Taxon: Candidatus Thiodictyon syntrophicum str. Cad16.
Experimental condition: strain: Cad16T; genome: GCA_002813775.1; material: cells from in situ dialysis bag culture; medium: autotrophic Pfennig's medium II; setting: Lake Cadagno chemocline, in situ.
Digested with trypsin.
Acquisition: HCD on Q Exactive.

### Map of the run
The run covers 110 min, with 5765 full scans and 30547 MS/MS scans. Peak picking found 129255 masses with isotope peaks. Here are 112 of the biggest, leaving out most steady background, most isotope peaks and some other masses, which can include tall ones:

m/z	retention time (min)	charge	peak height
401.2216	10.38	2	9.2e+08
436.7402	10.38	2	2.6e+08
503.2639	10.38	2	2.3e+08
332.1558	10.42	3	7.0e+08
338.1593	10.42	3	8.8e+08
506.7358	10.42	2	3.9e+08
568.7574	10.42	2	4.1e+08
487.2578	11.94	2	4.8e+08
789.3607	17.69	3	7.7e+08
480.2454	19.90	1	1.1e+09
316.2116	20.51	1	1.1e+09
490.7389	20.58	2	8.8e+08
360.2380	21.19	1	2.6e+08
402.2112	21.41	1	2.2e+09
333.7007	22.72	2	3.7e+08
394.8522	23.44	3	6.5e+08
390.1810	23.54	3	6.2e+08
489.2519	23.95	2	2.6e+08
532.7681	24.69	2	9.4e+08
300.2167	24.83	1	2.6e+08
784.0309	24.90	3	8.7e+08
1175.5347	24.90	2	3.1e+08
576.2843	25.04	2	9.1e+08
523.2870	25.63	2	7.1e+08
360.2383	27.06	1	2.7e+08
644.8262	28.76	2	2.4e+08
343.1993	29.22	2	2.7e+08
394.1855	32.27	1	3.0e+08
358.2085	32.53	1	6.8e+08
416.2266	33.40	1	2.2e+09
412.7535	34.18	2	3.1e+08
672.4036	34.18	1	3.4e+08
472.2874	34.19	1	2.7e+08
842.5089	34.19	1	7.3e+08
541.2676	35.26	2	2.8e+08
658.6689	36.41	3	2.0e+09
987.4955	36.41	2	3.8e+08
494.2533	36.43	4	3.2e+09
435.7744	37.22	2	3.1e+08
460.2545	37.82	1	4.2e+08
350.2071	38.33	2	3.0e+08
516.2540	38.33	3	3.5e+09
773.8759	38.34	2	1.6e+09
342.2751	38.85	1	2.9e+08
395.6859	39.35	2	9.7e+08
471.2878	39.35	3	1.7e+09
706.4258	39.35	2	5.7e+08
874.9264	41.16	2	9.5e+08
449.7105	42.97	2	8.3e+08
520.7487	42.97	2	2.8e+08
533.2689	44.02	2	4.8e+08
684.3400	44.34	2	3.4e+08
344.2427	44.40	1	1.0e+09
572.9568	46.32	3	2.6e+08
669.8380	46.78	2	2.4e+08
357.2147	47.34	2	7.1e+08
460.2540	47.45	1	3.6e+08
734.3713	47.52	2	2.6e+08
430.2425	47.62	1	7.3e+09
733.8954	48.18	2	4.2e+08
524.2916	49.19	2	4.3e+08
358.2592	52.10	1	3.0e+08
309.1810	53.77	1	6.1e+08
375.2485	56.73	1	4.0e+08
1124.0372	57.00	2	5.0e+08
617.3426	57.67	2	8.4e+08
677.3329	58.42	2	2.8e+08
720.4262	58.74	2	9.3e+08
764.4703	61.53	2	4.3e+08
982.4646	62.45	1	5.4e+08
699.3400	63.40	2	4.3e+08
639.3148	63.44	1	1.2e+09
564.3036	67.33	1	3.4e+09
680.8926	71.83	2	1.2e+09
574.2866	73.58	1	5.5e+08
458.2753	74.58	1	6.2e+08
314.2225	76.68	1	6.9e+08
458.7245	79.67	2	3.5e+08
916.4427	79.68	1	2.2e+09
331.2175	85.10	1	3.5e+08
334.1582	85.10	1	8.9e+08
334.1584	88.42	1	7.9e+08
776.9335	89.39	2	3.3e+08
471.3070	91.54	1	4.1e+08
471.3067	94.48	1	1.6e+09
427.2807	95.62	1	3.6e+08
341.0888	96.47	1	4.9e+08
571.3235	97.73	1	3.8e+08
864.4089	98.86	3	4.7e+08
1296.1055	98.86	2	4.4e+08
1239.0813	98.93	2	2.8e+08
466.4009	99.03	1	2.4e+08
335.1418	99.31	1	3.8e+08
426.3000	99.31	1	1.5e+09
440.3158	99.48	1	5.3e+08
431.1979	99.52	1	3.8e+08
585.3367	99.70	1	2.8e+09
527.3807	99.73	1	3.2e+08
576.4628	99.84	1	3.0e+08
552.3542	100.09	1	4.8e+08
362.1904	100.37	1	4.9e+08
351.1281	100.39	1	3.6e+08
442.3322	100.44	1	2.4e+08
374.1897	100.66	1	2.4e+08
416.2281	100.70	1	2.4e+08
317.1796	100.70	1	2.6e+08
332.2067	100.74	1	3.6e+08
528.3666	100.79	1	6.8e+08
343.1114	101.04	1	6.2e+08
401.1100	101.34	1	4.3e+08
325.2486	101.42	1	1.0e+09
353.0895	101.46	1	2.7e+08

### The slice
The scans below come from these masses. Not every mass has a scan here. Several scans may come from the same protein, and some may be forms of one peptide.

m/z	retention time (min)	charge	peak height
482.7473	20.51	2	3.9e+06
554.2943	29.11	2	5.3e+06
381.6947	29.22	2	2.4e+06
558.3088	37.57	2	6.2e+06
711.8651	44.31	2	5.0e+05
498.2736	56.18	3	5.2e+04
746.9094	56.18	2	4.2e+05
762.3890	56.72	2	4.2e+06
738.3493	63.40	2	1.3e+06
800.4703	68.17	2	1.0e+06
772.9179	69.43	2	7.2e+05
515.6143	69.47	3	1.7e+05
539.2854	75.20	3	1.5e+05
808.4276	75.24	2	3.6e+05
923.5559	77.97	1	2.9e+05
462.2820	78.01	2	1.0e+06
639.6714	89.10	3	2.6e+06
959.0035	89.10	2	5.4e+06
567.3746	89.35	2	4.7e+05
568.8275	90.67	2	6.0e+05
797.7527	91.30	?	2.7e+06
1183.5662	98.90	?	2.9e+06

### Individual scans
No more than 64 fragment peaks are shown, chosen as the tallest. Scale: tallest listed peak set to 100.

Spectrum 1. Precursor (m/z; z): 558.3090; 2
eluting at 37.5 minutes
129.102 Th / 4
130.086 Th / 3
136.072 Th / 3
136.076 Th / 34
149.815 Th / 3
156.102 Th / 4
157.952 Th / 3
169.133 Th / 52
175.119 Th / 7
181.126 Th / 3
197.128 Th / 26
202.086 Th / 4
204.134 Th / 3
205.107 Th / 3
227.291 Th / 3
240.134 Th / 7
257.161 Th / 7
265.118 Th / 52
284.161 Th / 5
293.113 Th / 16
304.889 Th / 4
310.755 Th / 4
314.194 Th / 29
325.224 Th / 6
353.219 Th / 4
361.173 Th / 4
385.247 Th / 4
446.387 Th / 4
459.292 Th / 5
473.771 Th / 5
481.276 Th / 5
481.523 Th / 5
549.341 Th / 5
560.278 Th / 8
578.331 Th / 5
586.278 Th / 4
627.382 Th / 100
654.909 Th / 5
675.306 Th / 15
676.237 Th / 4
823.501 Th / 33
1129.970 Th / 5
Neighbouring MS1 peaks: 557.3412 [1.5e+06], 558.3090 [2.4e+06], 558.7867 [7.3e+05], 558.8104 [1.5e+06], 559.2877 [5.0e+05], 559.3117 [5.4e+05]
Labelled peaks: 459.29 y4, 627.38 y6 +PA, 314.19 y6^2+, 823.50 y8 +PV, 293.11 b2 +YE, 129.10 y1-H2O, 130.09 y1-NH3, 257.16 y2-H2O, 265.12 a2, 169.13 internal-PV-CO, 197.13 internal-PV, 240.13 internal-PAA, 353.22 internal-PAAI, 481.28 internal-PAAIQ, 549.34 internal-PVPAAI, 136.08 Y immonium
Hits: {"YEPVPAAIQK": 0.90}
From: Elongation factor G (fusA, A0A2K8UCW1, Candidatus Thiodictyon)

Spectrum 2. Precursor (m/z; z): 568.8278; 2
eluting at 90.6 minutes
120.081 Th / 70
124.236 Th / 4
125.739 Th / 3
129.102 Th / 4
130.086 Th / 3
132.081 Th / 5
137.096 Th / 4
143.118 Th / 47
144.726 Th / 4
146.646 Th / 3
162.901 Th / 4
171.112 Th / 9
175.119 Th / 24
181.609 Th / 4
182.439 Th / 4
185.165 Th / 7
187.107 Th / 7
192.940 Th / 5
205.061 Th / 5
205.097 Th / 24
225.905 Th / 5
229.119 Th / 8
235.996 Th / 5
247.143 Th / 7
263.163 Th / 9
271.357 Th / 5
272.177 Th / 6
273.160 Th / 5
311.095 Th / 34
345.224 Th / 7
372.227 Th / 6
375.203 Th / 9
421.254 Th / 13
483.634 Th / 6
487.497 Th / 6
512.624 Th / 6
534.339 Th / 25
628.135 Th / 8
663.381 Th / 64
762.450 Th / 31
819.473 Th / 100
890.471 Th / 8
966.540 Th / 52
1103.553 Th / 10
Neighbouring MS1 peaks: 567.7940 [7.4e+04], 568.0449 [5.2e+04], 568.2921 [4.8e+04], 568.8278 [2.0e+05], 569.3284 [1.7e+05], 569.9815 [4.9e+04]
Labelled peaks: 175.12 y1 +R, 421.25 y3 +FV, 534.34 y4 +L, 663.38 y5 +E, 762.45 y6 +V, 819.47 y7 +G, 966.54 y8 +F, 171.11 b2 +GI, 375.20 b4 +FG, 143.12 a2, 205.10 internal-FG, 229.12 internal-VE, 247.14 internal-FV, 120.08 F immonium
Hits: {"GIFGVELFVR": 0.99}
From: Formate-dependent phosphoribosylglycinamide formyltransferase (purT, A0A2K8U2J2, Candidatus Thiodictyon)

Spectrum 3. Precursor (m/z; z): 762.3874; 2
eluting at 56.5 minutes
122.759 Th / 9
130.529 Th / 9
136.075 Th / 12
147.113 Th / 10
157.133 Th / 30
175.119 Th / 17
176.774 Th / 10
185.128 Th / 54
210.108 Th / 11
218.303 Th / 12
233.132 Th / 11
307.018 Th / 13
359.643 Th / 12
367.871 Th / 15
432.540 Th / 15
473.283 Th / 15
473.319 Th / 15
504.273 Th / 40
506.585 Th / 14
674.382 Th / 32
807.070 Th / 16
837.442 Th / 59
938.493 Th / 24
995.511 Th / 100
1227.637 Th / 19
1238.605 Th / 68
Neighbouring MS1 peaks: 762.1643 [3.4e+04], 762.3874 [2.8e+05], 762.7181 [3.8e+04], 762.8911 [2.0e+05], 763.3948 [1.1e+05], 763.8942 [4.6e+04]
Labelled peaks: 175.12 y1 +R, 504.27 y4 +ELS, 674.38 y6 +GI, 837.44 y7 +Y, 938.49 y8 +T, 995.51 y9 +G, 1238.61 y12 +GGE, 185.13 b2 +AL, 157.13 a2, 136.08 Y immonium
Hits: {"ALTGGEGTYGIELSR": 0.99}
From: Elongation factor G (fusA, A0A2K8UCW1, Candidatus Thiodictyon)

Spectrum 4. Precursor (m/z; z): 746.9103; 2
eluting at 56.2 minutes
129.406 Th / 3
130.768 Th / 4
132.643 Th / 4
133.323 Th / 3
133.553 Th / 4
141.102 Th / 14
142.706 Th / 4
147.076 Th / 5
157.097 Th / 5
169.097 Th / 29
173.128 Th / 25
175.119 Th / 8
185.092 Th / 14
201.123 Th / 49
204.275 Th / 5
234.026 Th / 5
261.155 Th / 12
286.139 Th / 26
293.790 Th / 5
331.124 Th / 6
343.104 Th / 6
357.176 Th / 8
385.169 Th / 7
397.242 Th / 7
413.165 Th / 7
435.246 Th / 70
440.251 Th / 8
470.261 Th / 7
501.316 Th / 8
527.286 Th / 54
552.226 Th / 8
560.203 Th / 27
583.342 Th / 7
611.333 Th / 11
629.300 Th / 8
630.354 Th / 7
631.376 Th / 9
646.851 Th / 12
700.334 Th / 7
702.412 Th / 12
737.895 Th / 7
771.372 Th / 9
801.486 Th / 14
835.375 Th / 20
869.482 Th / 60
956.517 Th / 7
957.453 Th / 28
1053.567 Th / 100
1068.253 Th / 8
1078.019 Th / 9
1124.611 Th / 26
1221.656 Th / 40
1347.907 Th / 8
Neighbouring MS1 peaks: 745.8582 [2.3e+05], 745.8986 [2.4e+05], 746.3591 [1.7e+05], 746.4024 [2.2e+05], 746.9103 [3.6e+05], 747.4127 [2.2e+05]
Labelled peaks: 175.12 y1 +R, 501.32 y5, 630.35 y6 +E, 869.48 y9 +PAA, 435.25 y9^2+, 956.52 y10 +S, 1053.57 y11 +P, 527.29 y11^2+, 1124.61 y12 +A, 1221.66 y13 +P, 611.33 y13^2+, 646.85 y14^2+ +A, 201.12 b2 +SL, 440.25 b5 +APA, 173.13 a2, 737.90 p-H2O^2+, 141.10 internal-AP-CO, 157.10 internal-PS-CO, 169.10 internal-AP, 185.09 internal-PS
Hits: {"SLAPAPSPAAELAAAR": 0.99}
From: OmpA-like domain-containing protein (THSYN_13980, A0A2K8U8R1, Candidatus Thiodictyon)

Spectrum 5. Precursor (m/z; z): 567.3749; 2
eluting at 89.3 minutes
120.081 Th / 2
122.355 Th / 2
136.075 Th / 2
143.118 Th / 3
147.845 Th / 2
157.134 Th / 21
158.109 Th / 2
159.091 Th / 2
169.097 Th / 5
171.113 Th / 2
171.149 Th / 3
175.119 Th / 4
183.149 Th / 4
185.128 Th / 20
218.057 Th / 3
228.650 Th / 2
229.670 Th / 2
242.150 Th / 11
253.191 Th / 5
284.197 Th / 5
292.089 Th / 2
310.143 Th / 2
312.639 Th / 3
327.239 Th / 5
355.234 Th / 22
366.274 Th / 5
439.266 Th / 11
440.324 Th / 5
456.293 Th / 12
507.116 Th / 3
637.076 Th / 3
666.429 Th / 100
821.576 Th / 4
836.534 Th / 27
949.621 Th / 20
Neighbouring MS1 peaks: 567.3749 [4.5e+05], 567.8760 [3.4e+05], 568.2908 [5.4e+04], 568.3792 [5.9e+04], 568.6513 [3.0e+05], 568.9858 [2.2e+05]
Labelled peaks: 175.12 y1 +R, 456.29 y4 +PAI, 666.43 y6 +PI, 836.53 y8 +GL, 949.62 y9 +L, 185.13 b2 +AI, 355.23 b4 +LG, 439.27 y4-NH3, 157.13 a2, 327.24 a4, 143.12 internal-LG-CO, 169.10 internal-PA, 171.11 internal-LG, 284.20 internal-ILG
Hits: {"AILGLPIPAIR": 0.99}
From: Formate-dependent phosphoribosylglycinamide formyltransferase (purT, A0A2K8U2J2, Candidatus Thiodictyon)

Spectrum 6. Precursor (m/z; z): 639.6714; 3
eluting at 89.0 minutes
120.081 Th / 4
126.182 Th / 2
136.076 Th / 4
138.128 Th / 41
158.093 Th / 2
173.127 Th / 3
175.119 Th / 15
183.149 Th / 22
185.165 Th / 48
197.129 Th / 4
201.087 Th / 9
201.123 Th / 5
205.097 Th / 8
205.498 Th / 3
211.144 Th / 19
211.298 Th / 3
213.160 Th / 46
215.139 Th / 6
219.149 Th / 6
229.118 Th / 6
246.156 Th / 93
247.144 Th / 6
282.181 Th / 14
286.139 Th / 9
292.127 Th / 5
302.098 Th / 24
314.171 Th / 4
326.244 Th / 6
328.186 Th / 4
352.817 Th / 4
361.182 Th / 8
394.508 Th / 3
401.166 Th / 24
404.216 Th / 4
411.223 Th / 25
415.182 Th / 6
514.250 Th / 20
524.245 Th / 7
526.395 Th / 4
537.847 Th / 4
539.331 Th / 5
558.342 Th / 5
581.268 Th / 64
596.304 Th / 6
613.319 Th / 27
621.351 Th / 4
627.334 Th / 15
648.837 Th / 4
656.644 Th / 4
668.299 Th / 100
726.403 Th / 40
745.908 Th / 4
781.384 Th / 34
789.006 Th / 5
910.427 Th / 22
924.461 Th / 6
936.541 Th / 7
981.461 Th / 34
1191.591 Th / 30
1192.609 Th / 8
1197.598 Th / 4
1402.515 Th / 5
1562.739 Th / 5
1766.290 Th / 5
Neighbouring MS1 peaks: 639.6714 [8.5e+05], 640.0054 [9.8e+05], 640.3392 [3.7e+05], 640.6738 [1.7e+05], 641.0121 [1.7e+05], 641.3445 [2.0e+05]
Labelled peaks: 175.12 y1 +R, 246.16 y2 +A, 361.18 y3 +D, 524.25 y4 +Y, 581.27 y5 +G, 668.30 y6 +S, 781.38 y7 +L, 910.43 y8 +E, 981.46 y9 +A, 1191.59 y11 +PL, 596.30 y11^2+, 213.16 b2 +IV, 326.24 b3 +I, 627.33 b6 +DGE, 726.40 b7 +V, 936.54 b9 +PL, 158.09 y1-NH3, 185.17 a2, 173.13 internal-LS-CO, 183.15 internal-PL-CO, 197.13 internal-VP, 201.09 internal-AE, 201.12 internal-LS, 211.14 internal-PL, 229.12 internal-ID, 282.18 internal-PLA, 286.14 internal-IDG, 302.10 internal-DGE, 314.17 internal-LAE, 328.19 internal-VID, 401.17 internal-DGEV, 411.22 internal-PLAE, 415.18 internal-IDGE, 136.08 Y immonium
Hits: {"IVIDGEVPLAELSGYDAR": 0.99}
From: Elongation factor G (fusA, A0A2K8UCW1, Candidatus Thiodictyon)

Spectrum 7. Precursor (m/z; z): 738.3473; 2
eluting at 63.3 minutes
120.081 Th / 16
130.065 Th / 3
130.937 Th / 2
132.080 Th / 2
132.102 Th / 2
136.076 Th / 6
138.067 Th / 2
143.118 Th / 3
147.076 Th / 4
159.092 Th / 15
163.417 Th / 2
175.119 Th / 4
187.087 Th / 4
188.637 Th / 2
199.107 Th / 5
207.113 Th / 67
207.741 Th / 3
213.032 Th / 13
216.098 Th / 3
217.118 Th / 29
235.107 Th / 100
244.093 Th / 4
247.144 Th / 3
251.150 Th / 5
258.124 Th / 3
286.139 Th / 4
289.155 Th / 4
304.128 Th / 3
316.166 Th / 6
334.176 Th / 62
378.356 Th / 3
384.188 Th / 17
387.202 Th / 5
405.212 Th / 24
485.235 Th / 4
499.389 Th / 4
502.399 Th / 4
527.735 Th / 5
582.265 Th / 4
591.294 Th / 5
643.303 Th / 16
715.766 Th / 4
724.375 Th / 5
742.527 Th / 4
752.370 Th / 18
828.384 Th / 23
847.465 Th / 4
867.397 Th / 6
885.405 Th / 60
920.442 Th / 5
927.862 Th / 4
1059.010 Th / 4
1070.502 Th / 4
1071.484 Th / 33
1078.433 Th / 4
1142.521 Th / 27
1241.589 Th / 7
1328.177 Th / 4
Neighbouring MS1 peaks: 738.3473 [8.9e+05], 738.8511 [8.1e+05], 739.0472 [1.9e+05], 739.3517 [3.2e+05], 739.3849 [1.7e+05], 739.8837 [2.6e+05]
Labelled peaks: none made
Hits: no peptide assigned

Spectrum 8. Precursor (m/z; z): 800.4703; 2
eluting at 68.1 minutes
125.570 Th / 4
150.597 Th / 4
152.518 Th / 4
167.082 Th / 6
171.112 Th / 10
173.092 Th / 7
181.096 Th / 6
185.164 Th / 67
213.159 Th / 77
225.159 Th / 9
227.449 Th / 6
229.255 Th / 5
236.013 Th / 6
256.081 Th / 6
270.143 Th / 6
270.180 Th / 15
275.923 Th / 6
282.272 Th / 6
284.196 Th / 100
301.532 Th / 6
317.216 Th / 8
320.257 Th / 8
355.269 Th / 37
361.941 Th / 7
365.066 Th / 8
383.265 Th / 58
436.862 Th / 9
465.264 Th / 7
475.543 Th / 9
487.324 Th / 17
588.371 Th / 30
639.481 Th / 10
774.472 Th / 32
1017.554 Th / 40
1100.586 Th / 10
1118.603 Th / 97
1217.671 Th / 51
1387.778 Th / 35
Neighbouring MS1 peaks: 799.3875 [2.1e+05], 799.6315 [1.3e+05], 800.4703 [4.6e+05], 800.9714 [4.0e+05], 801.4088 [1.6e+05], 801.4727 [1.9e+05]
Labelled peaks: 317.22 y3 +GLK, 487.32 y5 +GL, 588.37 y6 +T, 774.47 y8 +SV, 1017.55 y10 +NE, 1118.60 y11 +T, 1217.67 y12 +V, 1387.78 y14 +AV, 213.16 b2 +IV, 284.20 b3 +A, 383.27 b4 +V, 1100.59 y11-H2O, 185.16 a2, 355.27 a4, 171.11 internal-VA, 270.18 internal-VAV
Hits: {"IVAVVTNESVTGLGLK": 0.99}
From: Transporter (THSYN_09655, A0A2K8U6G3, Candidatus Thiodictyon)

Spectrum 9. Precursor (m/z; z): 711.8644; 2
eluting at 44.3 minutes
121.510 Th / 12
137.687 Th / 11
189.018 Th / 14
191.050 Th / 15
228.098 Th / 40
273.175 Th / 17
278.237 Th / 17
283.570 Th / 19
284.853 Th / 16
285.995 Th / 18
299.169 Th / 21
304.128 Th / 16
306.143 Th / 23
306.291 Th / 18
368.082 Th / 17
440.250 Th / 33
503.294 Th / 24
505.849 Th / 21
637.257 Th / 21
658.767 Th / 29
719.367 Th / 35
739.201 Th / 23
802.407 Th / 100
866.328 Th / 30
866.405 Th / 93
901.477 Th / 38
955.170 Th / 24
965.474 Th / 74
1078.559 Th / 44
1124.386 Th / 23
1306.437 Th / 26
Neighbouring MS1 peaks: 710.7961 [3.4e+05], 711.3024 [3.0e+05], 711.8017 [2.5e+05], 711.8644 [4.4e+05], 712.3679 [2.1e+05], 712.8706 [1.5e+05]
Labelled peaks: 503.29 y5, 719.37 y7 +TD, 866.41 y8 +M(+15.99), 965.47 y9 +V, 1078.56 y10 +L, 802.41 y8-CH4SO, 901.48 y9-CH4SO, 228.10 b3-H2O, 440.25 b5-H2O
Hits: {"ASSVLVM(+15.99)TDSAGLR": 0.90}
From: Transporter (THSYN_09655, A0A2K8U6G3, Candidatus Thiodictyon)

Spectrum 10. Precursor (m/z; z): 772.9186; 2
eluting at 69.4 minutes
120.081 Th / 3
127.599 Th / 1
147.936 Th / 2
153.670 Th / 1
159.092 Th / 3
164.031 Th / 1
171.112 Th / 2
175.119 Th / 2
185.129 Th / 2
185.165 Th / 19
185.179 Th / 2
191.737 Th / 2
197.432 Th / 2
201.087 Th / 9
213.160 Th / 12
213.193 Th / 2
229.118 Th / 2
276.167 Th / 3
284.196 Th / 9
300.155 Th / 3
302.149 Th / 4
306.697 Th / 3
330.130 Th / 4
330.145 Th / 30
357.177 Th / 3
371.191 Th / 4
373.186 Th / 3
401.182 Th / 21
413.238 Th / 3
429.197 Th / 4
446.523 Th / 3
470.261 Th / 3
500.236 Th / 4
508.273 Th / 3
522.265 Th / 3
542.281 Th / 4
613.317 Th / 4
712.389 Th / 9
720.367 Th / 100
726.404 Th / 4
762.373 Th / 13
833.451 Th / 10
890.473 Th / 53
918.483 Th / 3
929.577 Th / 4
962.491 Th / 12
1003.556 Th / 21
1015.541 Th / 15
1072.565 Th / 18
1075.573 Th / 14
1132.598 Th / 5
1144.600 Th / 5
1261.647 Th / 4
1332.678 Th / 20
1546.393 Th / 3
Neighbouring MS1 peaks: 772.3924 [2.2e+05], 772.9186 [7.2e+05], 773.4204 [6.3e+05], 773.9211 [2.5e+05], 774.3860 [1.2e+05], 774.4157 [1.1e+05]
Labelled peaks: 175.12 y1 +R, 522.27 y4 +SPY, 720.37 y6 +PT, 833.45 y7 +I, 890.47 y8 +G, 1003.56 y9 +L, 1132.60 y10 +E, 1261.65 y11 +E, 1332.68 y12 +A, 213.16 b2 +LV, 284.20 b3 +A, 413.24 b4 +E, 542.28 b5 +E, 712.39 b7 +LG, 185.17 a2, 171.11 internal-VA, 201.09 internal-AE, 300.16 internal-VAE, 330.13 internal-AEE, 429.20 internal-VAEE
Hits: {"LVAEELGIPTSPYR": 0.99}
From: Formate-dependent phosphoribosylglycinamide formyltransferase (purT, A0A2K8U2J2, Candidatus Thiodictyon)

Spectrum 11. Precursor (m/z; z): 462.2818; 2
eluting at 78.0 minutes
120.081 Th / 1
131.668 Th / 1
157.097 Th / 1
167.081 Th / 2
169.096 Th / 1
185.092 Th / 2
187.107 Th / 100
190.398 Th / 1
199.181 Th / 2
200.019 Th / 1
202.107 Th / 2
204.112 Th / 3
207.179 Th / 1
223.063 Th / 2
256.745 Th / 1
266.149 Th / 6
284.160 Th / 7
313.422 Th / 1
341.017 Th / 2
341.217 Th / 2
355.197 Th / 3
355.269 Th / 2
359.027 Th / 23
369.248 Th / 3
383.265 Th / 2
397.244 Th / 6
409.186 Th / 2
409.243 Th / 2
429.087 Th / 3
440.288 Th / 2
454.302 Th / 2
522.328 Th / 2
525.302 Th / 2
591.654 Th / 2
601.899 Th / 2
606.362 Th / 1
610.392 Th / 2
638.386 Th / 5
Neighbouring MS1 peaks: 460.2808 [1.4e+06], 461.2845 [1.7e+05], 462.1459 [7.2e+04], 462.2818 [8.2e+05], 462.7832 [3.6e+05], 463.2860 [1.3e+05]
Labelled peaks: 187.11 y2 +PA, 169.10 b2 +AP, 355.20 b4 +SV, 638.39 b7 +ILG, 610.39 a7, 157.10 internal-GV, 167.08 internal-PS-H2O, 185.09 internal-PS, 266.15 internal-PSV-H2O, 284.16 internal-PSV, 383.27 internal-VILG, 397.24 internal-PSVI
Hits: {"APSVILGVPA": 0.90}
From: Transporter (THSYN_09655, A0A2K8U6G3, Candidatus Thiodictyon)

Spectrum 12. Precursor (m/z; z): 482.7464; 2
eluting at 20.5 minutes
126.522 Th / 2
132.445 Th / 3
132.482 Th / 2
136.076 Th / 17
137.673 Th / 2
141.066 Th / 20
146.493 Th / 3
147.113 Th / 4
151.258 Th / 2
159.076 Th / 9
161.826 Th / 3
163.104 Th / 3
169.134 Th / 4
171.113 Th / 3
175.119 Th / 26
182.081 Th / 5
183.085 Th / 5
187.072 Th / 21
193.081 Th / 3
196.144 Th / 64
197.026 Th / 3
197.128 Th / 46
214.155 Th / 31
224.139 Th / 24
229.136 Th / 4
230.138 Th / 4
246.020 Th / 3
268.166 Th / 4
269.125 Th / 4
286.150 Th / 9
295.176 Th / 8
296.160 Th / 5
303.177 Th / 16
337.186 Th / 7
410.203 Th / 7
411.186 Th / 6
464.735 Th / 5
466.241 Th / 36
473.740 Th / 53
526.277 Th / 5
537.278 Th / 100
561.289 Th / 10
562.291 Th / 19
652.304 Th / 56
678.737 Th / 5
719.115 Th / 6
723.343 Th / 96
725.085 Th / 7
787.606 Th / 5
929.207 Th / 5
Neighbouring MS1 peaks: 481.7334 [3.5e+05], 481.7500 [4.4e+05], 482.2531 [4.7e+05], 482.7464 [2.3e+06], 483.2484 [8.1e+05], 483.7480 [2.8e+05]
Labelled peaks: 175.12 y1 +R, 303.18 y2 +Q, 466.24 y3 +Y, 537.28 y4 +A, 652.30 y5 +D, 723.34 y6 +A, 286.15 y2-NH3, 224.14 b2-H2O, 295.18 b3-H2O, 296.16 b3-NH3, 410.20 b4-H2O, 411.19 b4-NH3, 214.16 a2, 473.74 p-H2O^2+, 159.08 internal-AD-CO, 187.07 internal-AD, 136.08 Y immonium
Hits: {"QLADAYQR": 0.99}
From: Elongation factor G (fusA, A0A2K8UCW1, Candidatus Thiodictyon)

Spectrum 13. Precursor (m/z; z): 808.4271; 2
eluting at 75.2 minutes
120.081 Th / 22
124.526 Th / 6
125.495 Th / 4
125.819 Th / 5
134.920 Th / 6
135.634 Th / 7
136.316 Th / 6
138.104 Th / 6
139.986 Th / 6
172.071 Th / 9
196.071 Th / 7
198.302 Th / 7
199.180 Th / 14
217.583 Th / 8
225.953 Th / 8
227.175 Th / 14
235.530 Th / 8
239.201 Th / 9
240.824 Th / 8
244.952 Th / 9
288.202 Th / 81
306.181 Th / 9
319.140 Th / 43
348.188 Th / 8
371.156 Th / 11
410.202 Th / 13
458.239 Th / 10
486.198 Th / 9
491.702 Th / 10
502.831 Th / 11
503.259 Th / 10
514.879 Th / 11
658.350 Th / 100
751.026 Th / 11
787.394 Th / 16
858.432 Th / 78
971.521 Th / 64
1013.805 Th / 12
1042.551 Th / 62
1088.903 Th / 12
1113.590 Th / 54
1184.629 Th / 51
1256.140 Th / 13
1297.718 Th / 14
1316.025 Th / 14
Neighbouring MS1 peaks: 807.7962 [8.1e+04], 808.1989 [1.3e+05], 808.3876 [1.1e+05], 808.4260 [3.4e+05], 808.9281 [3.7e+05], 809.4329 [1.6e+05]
Labelled peaks: 288.20 y2 +LR, 658.35 y6, 787.39 y7 +E, 858.43 y8 +A, 971.52 y9 +L, 1042.55 y10 +A, 1113.59 y11 +A, 1184.63 y12 +A, 1297.72 y13 +L, 319.14 b3 +FGN, 503.26 b5 +LA, 172.07 internal-GN, 371.16 internal-PGTD, 120.08 F immonium
Hits: {"FGNLAAALAEPGTDLR": 0.99}
From: Formate-dependent phosphoribosylglycinamide formyltransferase (purT, A0A2K8U2J2, Candidatus Thiodictyon)

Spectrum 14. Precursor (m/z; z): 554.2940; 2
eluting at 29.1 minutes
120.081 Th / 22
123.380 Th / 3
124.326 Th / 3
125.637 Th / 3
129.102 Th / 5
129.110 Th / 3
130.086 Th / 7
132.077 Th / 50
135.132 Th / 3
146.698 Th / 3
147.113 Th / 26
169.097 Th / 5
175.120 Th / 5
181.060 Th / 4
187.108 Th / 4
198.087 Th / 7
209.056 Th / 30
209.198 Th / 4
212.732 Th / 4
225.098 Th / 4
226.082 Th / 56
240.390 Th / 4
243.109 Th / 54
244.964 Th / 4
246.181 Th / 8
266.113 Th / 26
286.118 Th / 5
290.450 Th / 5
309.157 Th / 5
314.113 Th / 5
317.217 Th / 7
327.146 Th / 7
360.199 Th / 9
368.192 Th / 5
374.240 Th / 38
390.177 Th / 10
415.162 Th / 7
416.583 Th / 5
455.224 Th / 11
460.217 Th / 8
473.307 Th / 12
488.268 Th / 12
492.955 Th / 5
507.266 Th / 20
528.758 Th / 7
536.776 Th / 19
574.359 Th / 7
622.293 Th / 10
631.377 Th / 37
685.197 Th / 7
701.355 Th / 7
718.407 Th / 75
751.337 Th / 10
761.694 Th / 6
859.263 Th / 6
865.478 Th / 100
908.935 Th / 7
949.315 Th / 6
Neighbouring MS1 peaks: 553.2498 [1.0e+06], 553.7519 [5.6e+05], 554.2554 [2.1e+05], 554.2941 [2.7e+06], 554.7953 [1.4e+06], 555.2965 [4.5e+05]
Labelled peaks: 147.11 y1 +K, 246.18 y2 +V, 317.22 y3 +A, 374.24 y4 +G, 473.31 y5 +V, 574.36 y6 +T, 631.38 y7 +G, 718.41 y8 +S, 865.48 y9 +F, 243.11 b2 +NQ, 390.18 b3 +F, 129.10 y1-H2O, 130.09 y1-NH3, 488.27 y10-H2O^2+, 225.10 b2-H2O, 226.08 b2-NH3, 120.08 F immonium
Hits: {"NQFSGTVGAVK": 0.99}
From: Transporter (THSYN_09655, A0A2K8U6G3, Candidatus Thiodictyon)
Apparently also in the isolation window: EGPAEDFANR (2+), giving 175.12 y1, 360.20 y3, 507.27 y4, 622.29 y5, 751.34 y6

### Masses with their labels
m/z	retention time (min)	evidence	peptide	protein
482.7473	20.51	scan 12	QLADAYQR	fusA
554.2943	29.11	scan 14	NQFSGTVGAVK	Transporter (A0A2K8U6G3)
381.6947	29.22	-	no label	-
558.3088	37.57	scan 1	YEPVPAAIQK	fusA
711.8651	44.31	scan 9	ASSVLVM(+15.99)TDSAGLR	Transporter (A0A2K8U6G3)
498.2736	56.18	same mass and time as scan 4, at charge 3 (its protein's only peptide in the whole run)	SLAPAPSPAAELAAAR	OmpA-like domain-containing protein (A0A2K8U8R1) (rests on one peptide)
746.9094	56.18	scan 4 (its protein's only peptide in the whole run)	SLAPAPSPAAELAAAR	OmpA-like domain-containing protein (A0A2K8U8R1) (rests on one peptide)
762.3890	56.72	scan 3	ALTGGEGTYGIELSR	fusA
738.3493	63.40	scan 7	no label	-
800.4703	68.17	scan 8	IVAVVTNESVTGLGLK	Transporter (A0A2K8U6G3)
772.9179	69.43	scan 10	LVAEELGIPTSPYR	purT
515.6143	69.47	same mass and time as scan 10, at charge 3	LVAEELGIPTSPYR	purT
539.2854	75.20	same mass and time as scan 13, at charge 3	FGNLAAALAEPGTDLR	purT
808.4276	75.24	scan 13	FGNLAAALAEPGTDLR	purT
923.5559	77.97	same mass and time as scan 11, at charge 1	APSVILGVPA	Transporter (A0A2K8U6G3)
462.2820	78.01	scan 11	APSVILGVPA	Transporter (A0A2K8U6G3)
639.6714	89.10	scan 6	IVIDGEVPLAELSGYDAR	fusA
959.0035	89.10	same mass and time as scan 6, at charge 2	IVIDGEVPLAELSGYDAR	fusA
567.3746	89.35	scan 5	AILGLPIPAIR	purT
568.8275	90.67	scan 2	GIFGVELFVR	purT
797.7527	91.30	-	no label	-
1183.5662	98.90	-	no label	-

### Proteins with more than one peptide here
- Scans 1, 3, 6 and 12: 4 peptides of Elongation factor G (fusA, A0A2K8UCW1, Candidatus Thiodictyon). These scans cover residues 626-643 and 646-678 of its 681 residues.
- Scans 2, 5, 10 and 13: 4 peptides of Formate-dependent phosphoribosylglycinamide formyltransferase (purT, A0A2K8U2J2, Candidatus Thiodictyon). These scans cover residues 120-133, 262-271, 306-316 and 337-352 of its 394 residues.
- Scans 8, 9, 11 and 14: 4 peptides of Transporter (THSYN_09655, A0A2K8U6G3, Candidatus Thiodictyon). These scans cover residues 7-17, 35-50, 61-74 and 133-142 of its 142 residues.